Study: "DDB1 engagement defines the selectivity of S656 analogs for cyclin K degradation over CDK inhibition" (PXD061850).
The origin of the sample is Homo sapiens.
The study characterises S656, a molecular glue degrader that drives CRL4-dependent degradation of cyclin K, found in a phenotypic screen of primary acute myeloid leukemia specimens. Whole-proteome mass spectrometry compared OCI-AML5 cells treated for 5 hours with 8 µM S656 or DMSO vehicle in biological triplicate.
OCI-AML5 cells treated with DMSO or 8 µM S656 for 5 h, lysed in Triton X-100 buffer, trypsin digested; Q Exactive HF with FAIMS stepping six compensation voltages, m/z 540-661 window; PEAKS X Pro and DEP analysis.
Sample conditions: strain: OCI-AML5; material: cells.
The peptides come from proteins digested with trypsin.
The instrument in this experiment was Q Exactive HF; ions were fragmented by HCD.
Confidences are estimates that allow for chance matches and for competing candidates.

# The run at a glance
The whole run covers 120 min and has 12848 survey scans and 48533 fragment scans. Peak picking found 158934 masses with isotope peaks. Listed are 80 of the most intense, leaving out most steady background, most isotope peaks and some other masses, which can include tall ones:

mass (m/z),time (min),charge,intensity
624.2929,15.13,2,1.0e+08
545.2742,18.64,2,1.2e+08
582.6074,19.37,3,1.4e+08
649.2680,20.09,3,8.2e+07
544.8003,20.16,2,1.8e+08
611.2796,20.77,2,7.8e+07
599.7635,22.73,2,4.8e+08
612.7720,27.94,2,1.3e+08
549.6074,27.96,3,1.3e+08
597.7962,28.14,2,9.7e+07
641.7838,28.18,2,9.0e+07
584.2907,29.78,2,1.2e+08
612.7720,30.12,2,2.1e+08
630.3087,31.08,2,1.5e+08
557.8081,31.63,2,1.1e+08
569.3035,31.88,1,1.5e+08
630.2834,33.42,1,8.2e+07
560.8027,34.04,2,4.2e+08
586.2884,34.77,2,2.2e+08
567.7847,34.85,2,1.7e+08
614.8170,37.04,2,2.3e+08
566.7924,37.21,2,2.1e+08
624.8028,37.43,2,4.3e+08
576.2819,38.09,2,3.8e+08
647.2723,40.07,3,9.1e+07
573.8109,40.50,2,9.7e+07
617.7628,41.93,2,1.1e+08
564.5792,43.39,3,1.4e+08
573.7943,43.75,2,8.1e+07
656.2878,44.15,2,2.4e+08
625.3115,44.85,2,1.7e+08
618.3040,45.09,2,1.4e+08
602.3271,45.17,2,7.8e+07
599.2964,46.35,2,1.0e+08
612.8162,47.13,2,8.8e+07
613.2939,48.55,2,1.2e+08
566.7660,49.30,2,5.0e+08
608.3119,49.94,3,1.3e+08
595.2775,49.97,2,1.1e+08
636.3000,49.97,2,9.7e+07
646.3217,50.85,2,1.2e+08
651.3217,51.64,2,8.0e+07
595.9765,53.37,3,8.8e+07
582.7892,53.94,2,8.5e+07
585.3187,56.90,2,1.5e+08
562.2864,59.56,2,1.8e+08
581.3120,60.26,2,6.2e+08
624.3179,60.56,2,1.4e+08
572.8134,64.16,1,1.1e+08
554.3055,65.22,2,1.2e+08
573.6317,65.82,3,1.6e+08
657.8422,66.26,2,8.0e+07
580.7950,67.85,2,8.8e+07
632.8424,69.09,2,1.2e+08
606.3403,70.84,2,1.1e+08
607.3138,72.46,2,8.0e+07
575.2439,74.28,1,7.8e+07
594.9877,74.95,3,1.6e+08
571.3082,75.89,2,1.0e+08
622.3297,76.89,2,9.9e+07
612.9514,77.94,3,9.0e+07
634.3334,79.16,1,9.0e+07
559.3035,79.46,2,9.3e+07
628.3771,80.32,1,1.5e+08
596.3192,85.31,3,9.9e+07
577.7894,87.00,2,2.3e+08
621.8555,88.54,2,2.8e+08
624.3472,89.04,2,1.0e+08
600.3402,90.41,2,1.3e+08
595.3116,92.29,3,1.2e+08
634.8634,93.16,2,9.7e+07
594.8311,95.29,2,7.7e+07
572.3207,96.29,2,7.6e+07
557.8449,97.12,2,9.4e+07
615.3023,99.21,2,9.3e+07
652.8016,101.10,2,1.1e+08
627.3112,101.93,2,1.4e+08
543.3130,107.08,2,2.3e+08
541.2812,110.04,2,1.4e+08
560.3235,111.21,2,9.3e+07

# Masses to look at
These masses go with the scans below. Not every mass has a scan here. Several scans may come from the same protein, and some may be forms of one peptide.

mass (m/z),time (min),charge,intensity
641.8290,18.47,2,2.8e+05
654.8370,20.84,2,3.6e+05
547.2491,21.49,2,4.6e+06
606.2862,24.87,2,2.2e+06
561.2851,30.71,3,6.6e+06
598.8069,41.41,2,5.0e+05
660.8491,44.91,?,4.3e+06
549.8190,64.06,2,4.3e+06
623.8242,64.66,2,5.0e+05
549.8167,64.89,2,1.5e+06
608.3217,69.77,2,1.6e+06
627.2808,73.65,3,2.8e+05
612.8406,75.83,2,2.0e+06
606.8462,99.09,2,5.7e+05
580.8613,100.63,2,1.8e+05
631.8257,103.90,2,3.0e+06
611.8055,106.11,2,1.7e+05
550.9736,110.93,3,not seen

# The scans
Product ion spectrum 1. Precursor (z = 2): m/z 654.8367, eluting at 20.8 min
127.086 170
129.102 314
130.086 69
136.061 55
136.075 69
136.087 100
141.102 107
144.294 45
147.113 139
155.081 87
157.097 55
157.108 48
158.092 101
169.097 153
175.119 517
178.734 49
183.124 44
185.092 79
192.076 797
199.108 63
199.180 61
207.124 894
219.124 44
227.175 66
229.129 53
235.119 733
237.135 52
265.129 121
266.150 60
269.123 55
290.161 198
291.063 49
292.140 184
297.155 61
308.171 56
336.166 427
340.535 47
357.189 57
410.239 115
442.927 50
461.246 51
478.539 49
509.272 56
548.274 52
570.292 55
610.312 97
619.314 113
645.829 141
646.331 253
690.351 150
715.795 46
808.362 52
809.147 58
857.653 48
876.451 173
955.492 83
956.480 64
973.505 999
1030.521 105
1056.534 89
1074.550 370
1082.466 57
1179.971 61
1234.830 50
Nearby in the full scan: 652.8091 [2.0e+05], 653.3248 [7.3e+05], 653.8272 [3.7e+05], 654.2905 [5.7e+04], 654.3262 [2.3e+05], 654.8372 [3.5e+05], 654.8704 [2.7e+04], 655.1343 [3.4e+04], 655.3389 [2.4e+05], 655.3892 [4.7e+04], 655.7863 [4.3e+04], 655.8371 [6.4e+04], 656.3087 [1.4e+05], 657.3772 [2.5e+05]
First choice: (+26.02)-AHTPSVAASSQAR (confidence 0.85)
Peaks accounted for: 157.097 = int. PS-28; 157.108 = y1-18; 158.092 = y1-17; 175.119 = y1; 185.092 = int. PS; 199.108 = int. TP; 207.124 = a2; 229.129 = y2-17; 235.119 = b2; 308.171 = a3; 336.166 = b3; 357.189 = y3-17; 461.246 = y4; 548.274 = y5; 619.314 = b6; 645.829 = p-18^2; 690.351 = b7; 876.451 = y9; 955.492 = y10-18; 956.480 = y10-17; 973.505 = y10; 1056.534 = y11-18; 1074.550 = y11

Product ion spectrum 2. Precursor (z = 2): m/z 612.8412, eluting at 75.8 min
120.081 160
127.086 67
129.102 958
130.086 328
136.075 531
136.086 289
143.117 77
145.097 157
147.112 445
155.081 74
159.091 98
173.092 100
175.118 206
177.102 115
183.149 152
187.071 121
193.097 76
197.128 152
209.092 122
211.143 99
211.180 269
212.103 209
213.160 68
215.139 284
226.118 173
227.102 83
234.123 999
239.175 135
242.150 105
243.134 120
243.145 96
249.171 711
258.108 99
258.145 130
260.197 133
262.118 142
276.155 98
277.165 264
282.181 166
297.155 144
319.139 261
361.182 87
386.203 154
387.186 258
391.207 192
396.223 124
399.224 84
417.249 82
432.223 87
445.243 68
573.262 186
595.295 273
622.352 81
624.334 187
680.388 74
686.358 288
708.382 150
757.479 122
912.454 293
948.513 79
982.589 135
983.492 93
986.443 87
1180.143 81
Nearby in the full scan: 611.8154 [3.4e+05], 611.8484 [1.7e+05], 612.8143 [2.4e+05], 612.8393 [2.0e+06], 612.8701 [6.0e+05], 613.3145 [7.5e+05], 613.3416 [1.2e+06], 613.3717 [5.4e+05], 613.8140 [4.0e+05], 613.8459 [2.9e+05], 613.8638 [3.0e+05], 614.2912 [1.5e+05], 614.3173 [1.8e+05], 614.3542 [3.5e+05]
First choice: (+26.02)-IHNFGLIQEK (confidence 0.90)
Peaks accounted for: 120.081 = immonium F; 129.102 = y1-18; 130.086 = y1-17; 147.112 = y1; 249.171 = a2; 258.145 = y2-18; 276.155 = y2; 277.165 = b2; 319.139 = int. NFG; 386.203 = y3-18; 387.186 = y3-17; 391.207 = b3; 432.223 = int. NFGL; 595.295 = b5; 680.388 = a6; 708.382 = b6; 948.513 = y8

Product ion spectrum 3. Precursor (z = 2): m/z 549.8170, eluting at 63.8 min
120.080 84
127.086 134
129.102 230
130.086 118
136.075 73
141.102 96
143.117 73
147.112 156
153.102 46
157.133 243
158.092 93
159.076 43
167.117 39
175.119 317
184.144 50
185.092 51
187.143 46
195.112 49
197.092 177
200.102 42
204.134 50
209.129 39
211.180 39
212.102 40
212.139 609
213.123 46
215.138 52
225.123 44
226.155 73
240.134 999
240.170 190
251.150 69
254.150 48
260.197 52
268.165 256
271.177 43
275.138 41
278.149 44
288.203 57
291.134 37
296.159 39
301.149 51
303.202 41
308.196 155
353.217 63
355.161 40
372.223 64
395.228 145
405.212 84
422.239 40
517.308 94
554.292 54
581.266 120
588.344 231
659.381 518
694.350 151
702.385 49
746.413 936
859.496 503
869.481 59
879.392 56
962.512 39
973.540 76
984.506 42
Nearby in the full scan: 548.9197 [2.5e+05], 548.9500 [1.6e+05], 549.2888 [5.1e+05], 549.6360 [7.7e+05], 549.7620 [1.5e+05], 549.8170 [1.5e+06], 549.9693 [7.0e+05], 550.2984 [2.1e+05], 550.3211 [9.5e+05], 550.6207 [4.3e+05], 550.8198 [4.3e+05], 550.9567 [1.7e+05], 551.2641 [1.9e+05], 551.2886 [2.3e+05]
First choice: (+26.02)-VNLSAAQTLR (confidence 0.85)
Peaks accounted for: 158.092 = y1-17; 159.076 = int. SA; 175.119 = y1; 187.143 = int. TL-28; 200.102 = int. AQ; 212.139 = a2; 215.138 = int. TL; 240.134 = b2; 271.177 = y2-17; 288.203 = y2; 301.149 = int. AQT; 353.217 = b3; 372.223 = y3-17; 422.239 = b4-18; 517.308 = y4; 588.344 = y5; 659.381 = y6; 746.413 = y7; 859.496 = y8; 973.540 = y9

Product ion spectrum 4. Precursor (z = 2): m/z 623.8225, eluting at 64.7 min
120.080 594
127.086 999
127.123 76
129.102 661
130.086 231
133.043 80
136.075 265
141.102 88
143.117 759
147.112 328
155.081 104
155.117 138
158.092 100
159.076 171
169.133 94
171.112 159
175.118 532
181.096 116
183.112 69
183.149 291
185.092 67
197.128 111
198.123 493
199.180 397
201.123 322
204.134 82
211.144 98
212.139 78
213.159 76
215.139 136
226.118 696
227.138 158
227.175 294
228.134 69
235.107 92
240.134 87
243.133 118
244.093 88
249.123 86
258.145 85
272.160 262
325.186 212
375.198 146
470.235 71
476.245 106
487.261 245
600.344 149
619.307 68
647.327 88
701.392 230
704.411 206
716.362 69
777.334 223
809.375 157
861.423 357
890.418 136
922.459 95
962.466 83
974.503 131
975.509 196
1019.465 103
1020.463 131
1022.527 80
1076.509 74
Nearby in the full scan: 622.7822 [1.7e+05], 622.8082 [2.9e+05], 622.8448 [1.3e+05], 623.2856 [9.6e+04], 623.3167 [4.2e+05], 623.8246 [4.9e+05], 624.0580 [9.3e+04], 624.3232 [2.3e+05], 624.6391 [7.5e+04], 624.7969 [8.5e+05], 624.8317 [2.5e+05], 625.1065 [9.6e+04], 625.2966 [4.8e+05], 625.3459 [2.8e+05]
First choice: (+57.02)-PAVLGFEGSANK (confidence 0.80)
Peaks accounted for: 120.080 = immonium F; 127.086 = a1; 129.102 = y1-18; 130.086 = y1-17; 147.112 = y1; 155.081 = b1; 198.123 = a2; 226.118 = b2; 325.186 = b3; 476.245 = y5; 809.375 = y8; 922.459 = y9

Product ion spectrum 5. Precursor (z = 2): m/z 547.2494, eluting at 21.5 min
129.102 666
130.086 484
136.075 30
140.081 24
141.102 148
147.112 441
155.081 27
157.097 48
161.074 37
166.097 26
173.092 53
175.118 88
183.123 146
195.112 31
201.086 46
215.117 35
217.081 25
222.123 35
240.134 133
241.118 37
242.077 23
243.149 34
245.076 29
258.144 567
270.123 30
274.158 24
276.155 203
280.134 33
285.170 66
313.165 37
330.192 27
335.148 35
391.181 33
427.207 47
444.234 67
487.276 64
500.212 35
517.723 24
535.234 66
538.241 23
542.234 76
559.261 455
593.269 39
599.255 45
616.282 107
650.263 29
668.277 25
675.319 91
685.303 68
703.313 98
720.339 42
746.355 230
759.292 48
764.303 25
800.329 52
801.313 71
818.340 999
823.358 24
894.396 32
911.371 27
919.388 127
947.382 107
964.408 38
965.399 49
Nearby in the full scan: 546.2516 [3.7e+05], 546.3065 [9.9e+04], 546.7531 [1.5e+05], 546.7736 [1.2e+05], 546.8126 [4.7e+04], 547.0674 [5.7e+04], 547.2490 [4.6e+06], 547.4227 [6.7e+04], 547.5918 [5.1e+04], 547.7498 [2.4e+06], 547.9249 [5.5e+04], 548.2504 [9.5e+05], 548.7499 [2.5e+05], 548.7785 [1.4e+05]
First choice: (+26.02)-RFNDGSDEK (confidence 0.90)
Peaks accounted for: 129.102 = y1-18; 130.086 = y1-17; 147.112 = y1; 183.123 = b1; 217.081 = int. DE-28; 245.076 = int. DE; 258.144 = y2-18; 276.155 = y2; 280.134 = b4^2; 313.165 = b2-17; 330.192 = b2; 391.181 = y3; 427.207 = b3-17; 444.234 = b3; 535.234 = y5; 538.241 = p-18^2; 542.234 = b4-17; 559.261 = b4; 599.255 = b5-17; 616.282 = b5; 650.263 = y6; 675.319 = a6; 685.303 = b6-18; 703.313 = b6; 764.303 = y7; 800.329 = b7-18; 801.313 = b7-17; 818.340 = b7; 911.371 = y8; 919.388 = a8; 947.382 = b8

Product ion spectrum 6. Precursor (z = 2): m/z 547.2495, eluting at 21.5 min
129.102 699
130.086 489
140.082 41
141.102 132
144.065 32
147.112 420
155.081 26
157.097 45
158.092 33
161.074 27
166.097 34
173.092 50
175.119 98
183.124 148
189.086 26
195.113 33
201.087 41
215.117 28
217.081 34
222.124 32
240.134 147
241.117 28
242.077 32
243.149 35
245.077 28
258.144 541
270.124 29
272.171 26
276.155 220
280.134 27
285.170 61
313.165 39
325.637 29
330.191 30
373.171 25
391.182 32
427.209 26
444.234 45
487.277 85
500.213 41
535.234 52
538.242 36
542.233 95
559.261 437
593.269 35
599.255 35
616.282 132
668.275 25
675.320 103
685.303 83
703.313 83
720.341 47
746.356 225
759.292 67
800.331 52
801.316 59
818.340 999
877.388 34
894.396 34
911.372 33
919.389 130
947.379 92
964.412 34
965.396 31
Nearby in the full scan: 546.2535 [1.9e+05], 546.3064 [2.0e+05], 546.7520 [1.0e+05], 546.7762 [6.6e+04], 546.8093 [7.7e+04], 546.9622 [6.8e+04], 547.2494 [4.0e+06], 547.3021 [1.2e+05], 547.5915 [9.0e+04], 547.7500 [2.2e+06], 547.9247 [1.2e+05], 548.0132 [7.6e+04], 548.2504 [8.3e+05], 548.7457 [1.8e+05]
Same precursor as scan 5 and at about the same time. Recurring here: that scan's b6, b7, b8, y1, y2, y3, y5 and y8.
First choice: (+26.02)-RFNDGSDEK (confidence 0.90)
Peaks accounted for: 129.102 = y1-18; 130.086 = y1-17; 147.112 = y1; 183.124 = b1; 217.081 = int. DE-28; 245.077 = int. DE; 258.144 = y2-18; 276.155 = y2; 280.134 = b4^2; 313.165 = b2-17; 325.637 = y6^2; 330.191 = b2; 373.171 = y3-18; 391.182 = y3; 427.209 = b3-17; 444.234 = b3; 535.234 = y5; 538.242 = p-18^2; 542.233 = b4-17; 559.261 = b4; 599.255 = b5-17; 616.282 = b5; 675.320 = a6; 685.303 = b6-18; 703.313 = b6; 800.331 = b7-18; 801.316 = b7-17; 818.340 = b7; 911.372 = y8; 919.389 = a8; 947.379 = b8

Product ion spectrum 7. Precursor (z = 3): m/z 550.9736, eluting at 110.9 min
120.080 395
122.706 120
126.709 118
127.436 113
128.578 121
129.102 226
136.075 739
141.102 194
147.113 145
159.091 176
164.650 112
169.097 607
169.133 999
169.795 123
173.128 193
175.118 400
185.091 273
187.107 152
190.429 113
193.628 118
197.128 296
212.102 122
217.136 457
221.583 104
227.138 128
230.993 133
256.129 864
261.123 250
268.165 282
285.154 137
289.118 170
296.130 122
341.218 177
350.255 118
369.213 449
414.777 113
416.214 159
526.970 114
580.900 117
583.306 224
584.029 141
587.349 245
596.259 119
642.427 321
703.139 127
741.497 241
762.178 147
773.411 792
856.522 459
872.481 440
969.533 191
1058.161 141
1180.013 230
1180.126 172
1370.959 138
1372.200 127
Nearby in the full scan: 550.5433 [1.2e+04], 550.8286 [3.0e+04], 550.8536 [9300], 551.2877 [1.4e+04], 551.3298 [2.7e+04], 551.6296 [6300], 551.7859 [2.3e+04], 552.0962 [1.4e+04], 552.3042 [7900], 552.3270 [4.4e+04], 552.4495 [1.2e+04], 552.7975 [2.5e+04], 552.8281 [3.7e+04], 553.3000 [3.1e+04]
First choice: (+26.02)-TGAIVDVPVGEELLGR (confidence 0.85)
Peaks accounted for: 175.118 = y1; 185.091 = b2; 256.129 = b3; 341.218 = a4; 369.213 = b4; 583.306 = b6; 587.349 = y5; 773.411 = y7; 872.481 = y8; 969.533 = y9

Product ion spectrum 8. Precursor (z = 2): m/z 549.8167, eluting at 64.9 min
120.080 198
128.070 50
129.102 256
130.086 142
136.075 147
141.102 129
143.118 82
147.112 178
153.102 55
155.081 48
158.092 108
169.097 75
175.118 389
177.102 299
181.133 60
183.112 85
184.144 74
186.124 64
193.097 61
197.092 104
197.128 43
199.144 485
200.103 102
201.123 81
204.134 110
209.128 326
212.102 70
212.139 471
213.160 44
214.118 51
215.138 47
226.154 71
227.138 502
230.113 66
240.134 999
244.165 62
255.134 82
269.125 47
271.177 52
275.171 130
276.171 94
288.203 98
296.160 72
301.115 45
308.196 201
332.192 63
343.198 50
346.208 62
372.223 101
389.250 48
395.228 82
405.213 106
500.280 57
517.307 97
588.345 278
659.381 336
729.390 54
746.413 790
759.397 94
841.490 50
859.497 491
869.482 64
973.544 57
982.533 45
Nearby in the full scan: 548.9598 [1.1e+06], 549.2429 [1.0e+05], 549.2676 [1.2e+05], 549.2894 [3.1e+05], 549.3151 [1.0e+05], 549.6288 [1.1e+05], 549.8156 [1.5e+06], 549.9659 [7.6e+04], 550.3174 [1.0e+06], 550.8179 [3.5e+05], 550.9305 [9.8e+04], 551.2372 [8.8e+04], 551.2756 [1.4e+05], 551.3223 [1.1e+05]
The same precursor as scan 3. Shared peaks include that scan's y1, y2, y4, y5, y6, y7, y8 and y9.
First choice: (+26.02)-VNLSAAQTLR (confidence 0.85)
Peaks accounted for: 158.092 = y1-17; 175.118 = y1; 183.112 = int. LS-18; 197.128 = int. TL-18; 200.103 = int. AQ; 201.123 = int. LS; 212.102 = int. QT-18; 212.139 = a2; 215.138 = int. TL; 230.113 = int. QT; 240.134 = b2; 271.177 = y2-17; 288.203 = y2; 343.198 = int. QTL; 372.223 = y3-17; 389.250 = y3; 500.280 = y4-17; 517.307 = y4; 588.345 = y5; 659.381 = y6; 729.390 = y7-17; 746.413 = y7; 841.490 = y8-18; 859.497 = y8; 973.544 = y9

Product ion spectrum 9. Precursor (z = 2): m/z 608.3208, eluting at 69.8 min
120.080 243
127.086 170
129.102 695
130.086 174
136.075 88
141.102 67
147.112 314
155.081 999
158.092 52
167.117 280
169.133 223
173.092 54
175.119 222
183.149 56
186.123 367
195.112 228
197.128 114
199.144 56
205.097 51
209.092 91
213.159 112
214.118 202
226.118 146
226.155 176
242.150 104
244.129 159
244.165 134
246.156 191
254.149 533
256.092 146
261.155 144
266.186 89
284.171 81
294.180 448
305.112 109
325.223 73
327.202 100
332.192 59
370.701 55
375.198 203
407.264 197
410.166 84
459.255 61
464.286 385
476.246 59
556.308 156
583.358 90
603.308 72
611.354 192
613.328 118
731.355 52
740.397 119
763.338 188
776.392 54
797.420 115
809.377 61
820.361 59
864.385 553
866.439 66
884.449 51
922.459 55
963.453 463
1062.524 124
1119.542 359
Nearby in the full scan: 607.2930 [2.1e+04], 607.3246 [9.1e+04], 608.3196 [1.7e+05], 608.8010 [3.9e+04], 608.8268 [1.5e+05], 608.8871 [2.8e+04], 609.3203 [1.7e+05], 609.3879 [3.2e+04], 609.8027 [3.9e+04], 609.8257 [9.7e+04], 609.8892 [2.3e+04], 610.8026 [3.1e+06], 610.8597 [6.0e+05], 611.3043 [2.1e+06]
First choice: (+26.02)-PAVLGFEGSANK (confidence 0.90)
Peaks accounted for: 120.080 = immonium F; 129.102 = y1-18; 130.086 = y1-17; 147.112 = y1; 167.117 = a2; 195.112 = b2; 244.129 = y2-17; 261.155 = y2; 266.186 = a3; 294.180 = b3; 332.192 = y3; 407.264 = b4; 464.286 = b5; 476.246 = y5; 583.358 = a6; 611.354 = b6; 740.397 = b7; 797.420 = b8; 809.377 = y8; 866.439 = b9-18; 884.449 = b9; 922.459 = y9

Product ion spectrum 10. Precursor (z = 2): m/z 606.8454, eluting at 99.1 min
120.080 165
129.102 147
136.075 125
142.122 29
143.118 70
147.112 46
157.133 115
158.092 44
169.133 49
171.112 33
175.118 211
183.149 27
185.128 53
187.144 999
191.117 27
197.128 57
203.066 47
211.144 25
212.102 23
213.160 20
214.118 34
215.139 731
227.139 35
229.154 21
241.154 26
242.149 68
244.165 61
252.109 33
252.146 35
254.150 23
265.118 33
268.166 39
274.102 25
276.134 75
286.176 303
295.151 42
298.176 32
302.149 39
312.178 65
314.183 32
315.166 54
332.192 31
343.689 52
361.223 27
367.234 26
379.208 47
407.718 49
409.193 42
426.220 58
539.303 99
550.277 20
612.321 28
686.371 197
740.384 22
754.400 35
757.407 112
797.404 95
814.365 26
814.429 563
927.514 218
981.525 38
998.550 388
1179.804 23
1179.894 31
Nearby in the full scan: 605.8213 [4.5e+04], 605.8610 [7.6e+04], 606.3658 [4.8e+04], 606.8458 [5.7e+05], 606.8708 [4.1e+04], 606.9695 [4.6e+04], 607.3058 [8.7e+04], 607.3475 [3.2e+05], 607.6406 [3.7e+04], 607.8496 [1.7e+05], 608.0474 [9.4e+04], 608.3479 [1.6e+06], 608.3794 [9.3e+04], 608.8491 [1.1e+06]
First choice: TLALGAFLNHR (confidence 0.99)
Peaks accounted for: 120.080 = immonium F; 143.118 = int. LG-28; 157.133 = int. LA-28; 158.092 = y1-17; 171.112 = int. LG; 175.118 = y1; 185.128 = int. LA; 187.144 = a2; 197.128 = b2-18; 215.139 = b2; 242.149 = int. ALG; 252.109 = int. NH; 268.166 = b3-18; 276.134 = int. GAF; 286.176 = b3; 295.151 = y2-17; 312.178 = y2; 343.689 = y5^2; 379.208 = y6^2; 407.718 = y7^2; 409.193 = y3-17; 426.220 = y3; 539.303 = y4; 686.371 = y5; 740.384 = y6-17; 757.407 = y6; 797.404 = y7-17; 814.429 = y7; 927.514 = y8; 981.525 = y9-17; 998.550 = y9

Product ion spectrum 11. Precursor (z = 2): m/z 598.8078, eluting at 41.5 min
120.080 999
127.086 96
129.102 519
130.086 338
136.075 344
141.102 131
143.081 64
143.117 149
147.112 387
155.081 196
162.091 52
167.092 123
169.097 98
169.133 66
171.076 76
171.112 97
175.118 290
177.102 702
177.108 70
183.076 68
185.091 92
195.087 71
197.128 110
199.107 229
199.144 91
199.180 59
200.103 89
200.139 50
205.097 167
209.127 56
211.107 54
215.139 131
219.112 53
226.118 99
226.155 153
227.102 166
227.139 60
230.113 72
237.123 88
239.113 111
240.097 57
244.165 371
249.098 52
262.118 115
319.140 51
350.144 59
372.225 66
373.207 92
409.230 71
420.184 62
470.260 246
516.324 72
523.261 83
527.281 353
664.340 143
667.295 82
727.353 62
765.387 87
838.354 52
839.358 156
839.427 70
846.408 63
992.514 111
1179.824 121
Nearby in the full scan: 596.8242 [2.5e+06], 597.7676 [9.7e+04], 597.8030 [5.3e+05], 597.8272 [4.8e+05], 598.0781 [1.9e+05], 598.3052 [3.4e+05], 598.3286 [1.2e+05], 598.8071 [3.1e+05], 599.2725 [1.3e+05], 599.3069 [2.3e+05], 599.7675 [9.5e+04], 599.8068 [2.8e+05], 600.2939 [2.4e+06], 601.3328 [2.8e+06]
First choice: GFGGITHGPPEK (confidence 0.90) / GFGGITHGPEPK (confidence 0.05)
Peaks accounted for, assuming the first: 120.080 = immonium F; 127.086 = int. GP-28; 129.102 = y1-18; 130.086 = y1-17; 143.117 = int. GI-28; 147.112 = y1; 155.081 = int. GP; 167.092 = int. HG-28; 171.112 = int. GI; 177.102 = a2; 195.087 = int. HG; 197.128 = int. IT-18; 199.107 = int. PE-28; 205.097 = b2; 215.139 = int. IT; 227.102 = int. PE; 239.113 = int. TH; 262.118 = b3; 319.140 = b4; 373.207 = y3; 470.260 = y4; 527.281 = y5; 664.340 = y6; 727.353 = b8; 765.387 = y7; 992.514 = y10

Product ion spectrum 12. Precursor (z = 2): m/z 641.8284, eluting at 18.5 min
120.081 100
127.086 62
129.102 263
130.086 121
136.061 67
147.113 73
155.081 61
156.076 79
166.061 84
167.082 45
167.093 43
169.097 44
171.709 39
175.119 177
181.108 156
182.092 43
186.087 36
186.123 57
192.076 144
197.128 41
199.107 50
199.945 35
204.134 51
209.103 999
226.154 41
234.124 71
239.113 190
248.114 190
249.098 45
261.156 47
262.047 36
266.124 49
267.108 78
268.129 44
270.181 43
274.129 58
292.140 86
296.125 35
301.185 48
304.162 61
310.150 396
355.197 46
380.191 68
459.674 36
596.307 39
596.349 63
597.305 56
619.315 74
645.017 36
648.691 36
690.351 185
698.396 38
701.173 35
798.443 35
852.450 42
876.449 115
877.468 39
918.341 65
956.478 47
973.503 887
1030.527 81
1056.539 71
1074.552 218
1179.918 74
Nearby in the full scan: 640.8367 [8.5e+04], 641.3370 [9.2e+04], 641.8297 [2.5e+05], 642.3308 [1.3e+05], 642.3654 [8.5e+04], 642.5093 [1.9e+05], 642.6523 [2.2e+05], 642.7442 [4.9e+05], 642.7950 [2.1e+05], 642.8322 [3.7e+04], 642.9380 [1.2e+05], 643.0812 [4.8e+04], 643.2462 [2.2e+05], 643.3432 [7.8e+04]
Against scan 1, the neutral mass is about 26.02 Da lighter. Shared peaks include scan 1's y1, y9, y10 and y11. Shifted by that mass: that scan's b2 to 209.103, b3 to 310.150.
First choice: AHTPSVAASSQAR (confidence 0.99)
Peaks accounted for: 175.119 = y1; 181.108 = a2; 199.107 = int. TP; 209.103 = b2; 239.113 = int. HT; 292.140 = b3-18; 310.150 = b3; 355.197 = int. PSVA; 597.305 = y12-18^2; 619.315 = y6; 690.351 = y7; 876.449 = y9; 956.478 = y10-17; 973.503 = y10; 1056.539 = y11-18; 1074.552 = y11

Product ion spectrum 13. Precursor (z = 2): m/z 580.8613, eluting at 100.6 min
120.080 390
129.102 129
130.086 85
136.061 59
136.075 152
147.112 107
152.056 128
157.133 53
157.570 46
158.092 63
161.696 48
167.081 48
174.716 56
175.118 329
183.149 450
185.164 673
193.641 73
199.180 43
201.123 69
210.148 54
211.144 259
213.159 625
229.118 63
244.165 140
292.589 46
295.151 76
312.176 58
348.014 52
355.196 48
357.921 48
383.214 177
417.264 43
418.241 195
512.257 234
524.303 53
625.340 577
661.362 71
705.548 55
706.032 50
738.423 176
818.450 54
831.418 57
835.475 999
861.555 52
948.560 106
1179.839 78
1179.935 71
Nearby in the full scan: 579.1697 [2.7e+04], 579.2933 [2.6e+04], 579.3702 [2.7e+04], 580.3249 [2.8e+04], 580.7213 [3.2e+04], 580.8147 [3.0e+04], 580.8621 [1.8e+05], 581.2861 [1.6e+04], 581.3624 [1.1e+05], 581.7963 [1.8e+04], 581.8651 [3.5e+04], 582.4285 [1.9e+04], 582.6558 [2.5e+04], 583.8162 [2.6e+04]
First choice: LVIPILEAHR (confidence 0.99)
Peaks accounted for: 158.092 = y1-17; 175.118 = y1; 183.149 = int. IP-28; 185.164 = a2; 211.144 = int. IP; 213.159 = b2; 295.151 = y2-17; 312.176 = y2; 383.214 = y3; 418.241 = y7^2; 512.257 = y4; 524.303 = int. PILEA; 625.340 = y5; 661.362 = int. PILEAH; 738.423 = y6; 818.450 = y7-17; 835.475 = y7; 948.560 = y8

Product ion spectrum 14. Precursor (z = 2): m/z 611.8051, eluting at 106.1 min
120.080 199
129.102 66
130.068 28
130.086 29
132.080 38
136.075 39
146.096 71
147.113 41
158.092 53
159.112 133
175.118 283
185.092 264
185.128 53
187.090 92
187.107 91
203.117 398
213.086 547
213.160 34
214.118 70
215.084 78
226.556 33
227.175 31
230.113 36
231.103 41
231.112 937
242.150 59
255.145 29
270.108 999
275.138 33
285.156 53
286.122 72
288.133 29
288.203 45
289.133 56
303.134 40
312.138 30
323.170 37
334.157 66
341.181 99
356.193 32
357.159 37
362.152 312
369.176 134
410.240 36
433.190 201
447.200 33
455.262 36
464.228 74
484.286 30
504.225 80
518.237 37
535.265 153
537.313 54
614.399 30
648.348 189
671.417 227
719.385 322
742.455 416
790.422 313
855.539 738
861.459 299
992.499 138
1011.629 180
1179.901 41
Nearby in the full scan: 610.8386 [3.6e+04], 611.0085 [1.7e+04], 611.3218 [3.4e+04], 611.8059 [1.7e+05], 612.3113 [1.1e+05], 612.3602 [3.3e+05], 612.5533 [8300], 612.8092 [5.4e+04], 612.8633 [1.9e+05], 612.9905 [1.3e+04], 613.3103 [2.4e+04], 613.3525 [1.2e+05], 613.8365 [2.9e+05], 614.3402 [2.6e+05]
First choice: (+26.02)-FGMAAALAGTMR (confidence 0.85)
Peaks accounted for: 120.080 = immonium F; 146.096 = a1; 158.092 = y1-17; 175.118 = y1; 185.128 = int. AL; 203.117 = a2; 214.118 = int. AAA; 230.113 = int. AGT; 231.112 = b2; 242.150 = int. LAG; 289.133 = y2-17; 334.157 = a3; 362.152 = b3; 433.190 = b4; 447.200 = y4-17; 464.228 = y4; 504.225 = b5; 518.237 = y5-17; 535.265 = y5; 648.348 = y6; 719.385 = y7; 790.422 = y8; 861.459 = y9; 992.499 = y10

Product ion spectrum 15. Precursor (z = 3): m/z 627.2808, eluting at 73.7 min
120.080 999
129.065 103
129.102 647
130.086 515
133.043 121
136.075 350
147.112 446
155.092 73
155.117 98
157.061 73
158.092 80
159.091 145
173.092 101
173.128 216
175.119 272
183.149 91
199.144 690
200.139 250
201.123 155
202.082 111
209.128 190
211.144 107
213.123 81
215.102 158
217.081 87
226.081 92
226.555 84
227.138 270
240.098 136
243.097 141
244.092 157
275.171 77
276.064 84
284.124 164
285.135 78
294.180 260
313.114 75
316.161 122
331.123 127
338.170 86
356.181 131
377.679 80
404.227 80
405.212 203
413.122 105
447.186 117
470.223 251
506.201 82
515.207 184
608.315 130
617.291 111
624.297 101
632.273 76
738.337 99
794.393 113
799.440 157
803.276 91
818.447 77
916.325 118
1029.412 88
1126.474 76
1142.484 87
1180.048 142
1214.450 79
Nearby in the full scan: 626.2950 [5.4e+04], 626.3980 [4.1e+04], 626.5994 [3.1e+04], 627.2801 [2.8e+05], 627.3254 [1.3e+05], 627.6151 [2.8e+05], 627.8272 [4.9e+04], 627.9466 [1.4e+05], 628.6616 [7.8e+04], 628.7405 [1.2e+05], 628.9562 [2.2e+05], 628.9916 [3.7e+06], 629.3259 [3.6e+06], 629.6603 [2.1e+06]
First choice: (+26.02)-ISENFHC(+57.02)DLNSDQFK (confidence 0.90)
Peaks accounted for: 120.080 = immonium F; 129.102 = y1-18; 130.086 = y1-17; 133.043 = immonium C(cam); 147.112 = y1; 199.144 = a2; 202.082 = int. NS; 209.128 = b2-18; 217.081 = int. SE; 226.081 = int. EN-18; 227.138 = b2; 244.092 = int. EN; 276.064 = int. C(+57.02)D; 285.135 = int. FH; 294.180 = y2; 313.114 = int. SEN-18; 331.123 = int. SEN; 338.170 = b3-18; 356.181 = b3; 377.679 = b6^2; 404.227 = y3-18; 405.212 = y3-17; 413.122 = int. HC(+57.02)D; 470.223 = b4; 506.201 = b8-18^2; 515.207 = b8^2; 617.291 = b5; 624.297 = y5; 632.273 = y10^2; 738.337 = y6; 1029.412 = b8; 1126.474 = y9; 1142.484 = b9

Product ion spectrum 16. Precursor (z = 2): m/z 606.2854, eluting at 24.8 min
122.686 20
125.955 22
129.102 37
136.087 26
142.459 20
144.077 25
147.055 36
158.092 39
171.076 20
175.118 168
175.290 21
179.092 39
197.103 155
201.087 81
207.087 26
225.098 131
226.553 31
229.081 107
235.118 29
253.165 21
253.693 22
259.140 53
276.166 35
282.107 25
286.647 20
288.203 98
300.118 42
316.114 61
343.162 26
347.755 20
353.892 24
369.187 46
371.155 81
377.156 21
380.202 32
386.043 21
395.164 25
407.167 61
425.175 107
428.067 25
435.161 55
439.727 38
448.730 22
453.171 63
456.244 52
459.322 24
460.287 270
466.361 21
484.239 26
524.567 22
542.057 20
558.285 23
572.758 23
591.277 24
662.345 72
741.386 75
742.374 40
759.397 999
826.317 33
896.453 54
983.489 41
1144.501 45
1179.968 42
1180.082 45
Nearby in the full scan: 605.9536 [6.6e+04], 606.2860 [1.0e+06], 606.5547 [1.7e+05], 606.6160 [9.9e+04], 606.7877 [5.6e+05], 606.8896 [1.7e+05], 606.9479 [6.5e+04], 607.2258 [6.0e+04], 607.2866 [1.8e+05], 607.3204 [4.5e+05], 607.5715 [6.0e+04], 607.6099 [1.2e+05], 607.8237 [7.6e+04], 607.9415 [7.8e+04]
First choice: (+26.02)-SDSHPSDALTR (confidence 0.90)
Peaks accounted for: 158.092 = y1-17; 175.118 = y1; 197.103 = int. SH-28; 201.087 = a2; 207.087 = int. SH-18; 225.098 = int. SH; 229.081 = b2; 235.118 = int. HP; 259.140 = y2-17; 276.166 = y2; 282.107 = int. PSD-18; 300.118 = int. PSD; 316.114 = b3; 371.155 = int. PSDA; 380.202 = y7^2; 425.175 = a4; 435.161 = b4-18; 439.727 = y8-18^2; 448.730 = y8^2; 453.171 = b4; 460.287 = y4; 484.239 = int. PSDAL; 558.285 = y5-17; 662.345 = y6; 741.386 = y7-18; 742.374 = y7-17; 759.397 = y7; 896.453 = y8; 983.489 = y9

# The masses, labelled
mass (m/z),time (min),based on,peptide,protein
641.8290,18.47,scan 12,AHTPSVAASSQAR,DOCK8
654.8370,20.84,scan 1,(+26.02)-AHTPSVAASSQAR,DOCK8
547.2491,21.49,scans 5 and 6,(+26.02)-RFNDGSDEK,ATP5F1A
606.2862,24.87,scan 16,(+26.02)-SDSHPSDALTR,ACADVL
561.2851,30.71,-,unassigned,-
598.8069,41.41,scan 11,GFGGITHGPPEK,ACADVL
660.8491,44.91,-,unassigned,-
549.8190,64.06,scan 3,(+26.02)-VNLSAAQTLR,PDCD10
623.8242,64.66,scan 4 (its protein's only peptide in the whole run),(+57.02)-PAVLGFEGSANK (uncertain),"OSGEP, if the peptide is right (rests on one peptide)"
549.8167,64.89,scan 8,(+26.02)-VNLSAAQTLR,PDCD10
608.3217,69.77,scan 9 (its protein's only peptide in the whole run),(+26.02)-PAVLGFEGSANK,OSGEP (rests on one peptide)
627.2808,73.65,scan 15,(+26.02)-ISENFHC(+57.02)DLNSDQFK,DOCK8
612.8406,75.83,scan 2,(+26.02)-IHNFGLIQEK,ACADVL
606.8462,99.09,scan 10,TLALGAFLNHR,TOMM40
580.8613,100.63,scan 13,LVIPILEAHR,DOCK8
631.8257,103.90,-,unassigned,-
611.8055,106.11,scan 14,(+26.02)-FGMAAALAGTMR,ACADVL
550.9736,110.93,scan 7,(+26.02)-TGAIVDVPVGEELLGR,ATP5F1A

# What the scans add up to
- Scans 1, 12, 13 and 15: 3 peptides of Dedicator of cytokinesis protein 8 (DOCK8, Q8NF50). These scans cover residues 299-313, 318-330 and 1754-1763 of its 2099 residues.
- Scans 2, 11, 14 and 16: 4 peptides of Very long-chain specific acyl-CoA dehydrogenase, mitochondrial (ACADVL, P49748). These scans cover residues 52-62, 287-298, 342-353 and 373-382 of its 655 residues.
- Scans 5, 6 and 7: 2 peptides of ATP synthase F(1) complex subunit alpha, mitochondrial (ATP5F1A, P25705). These scans cover residues 134-149 and 231-239 of its 553 residues.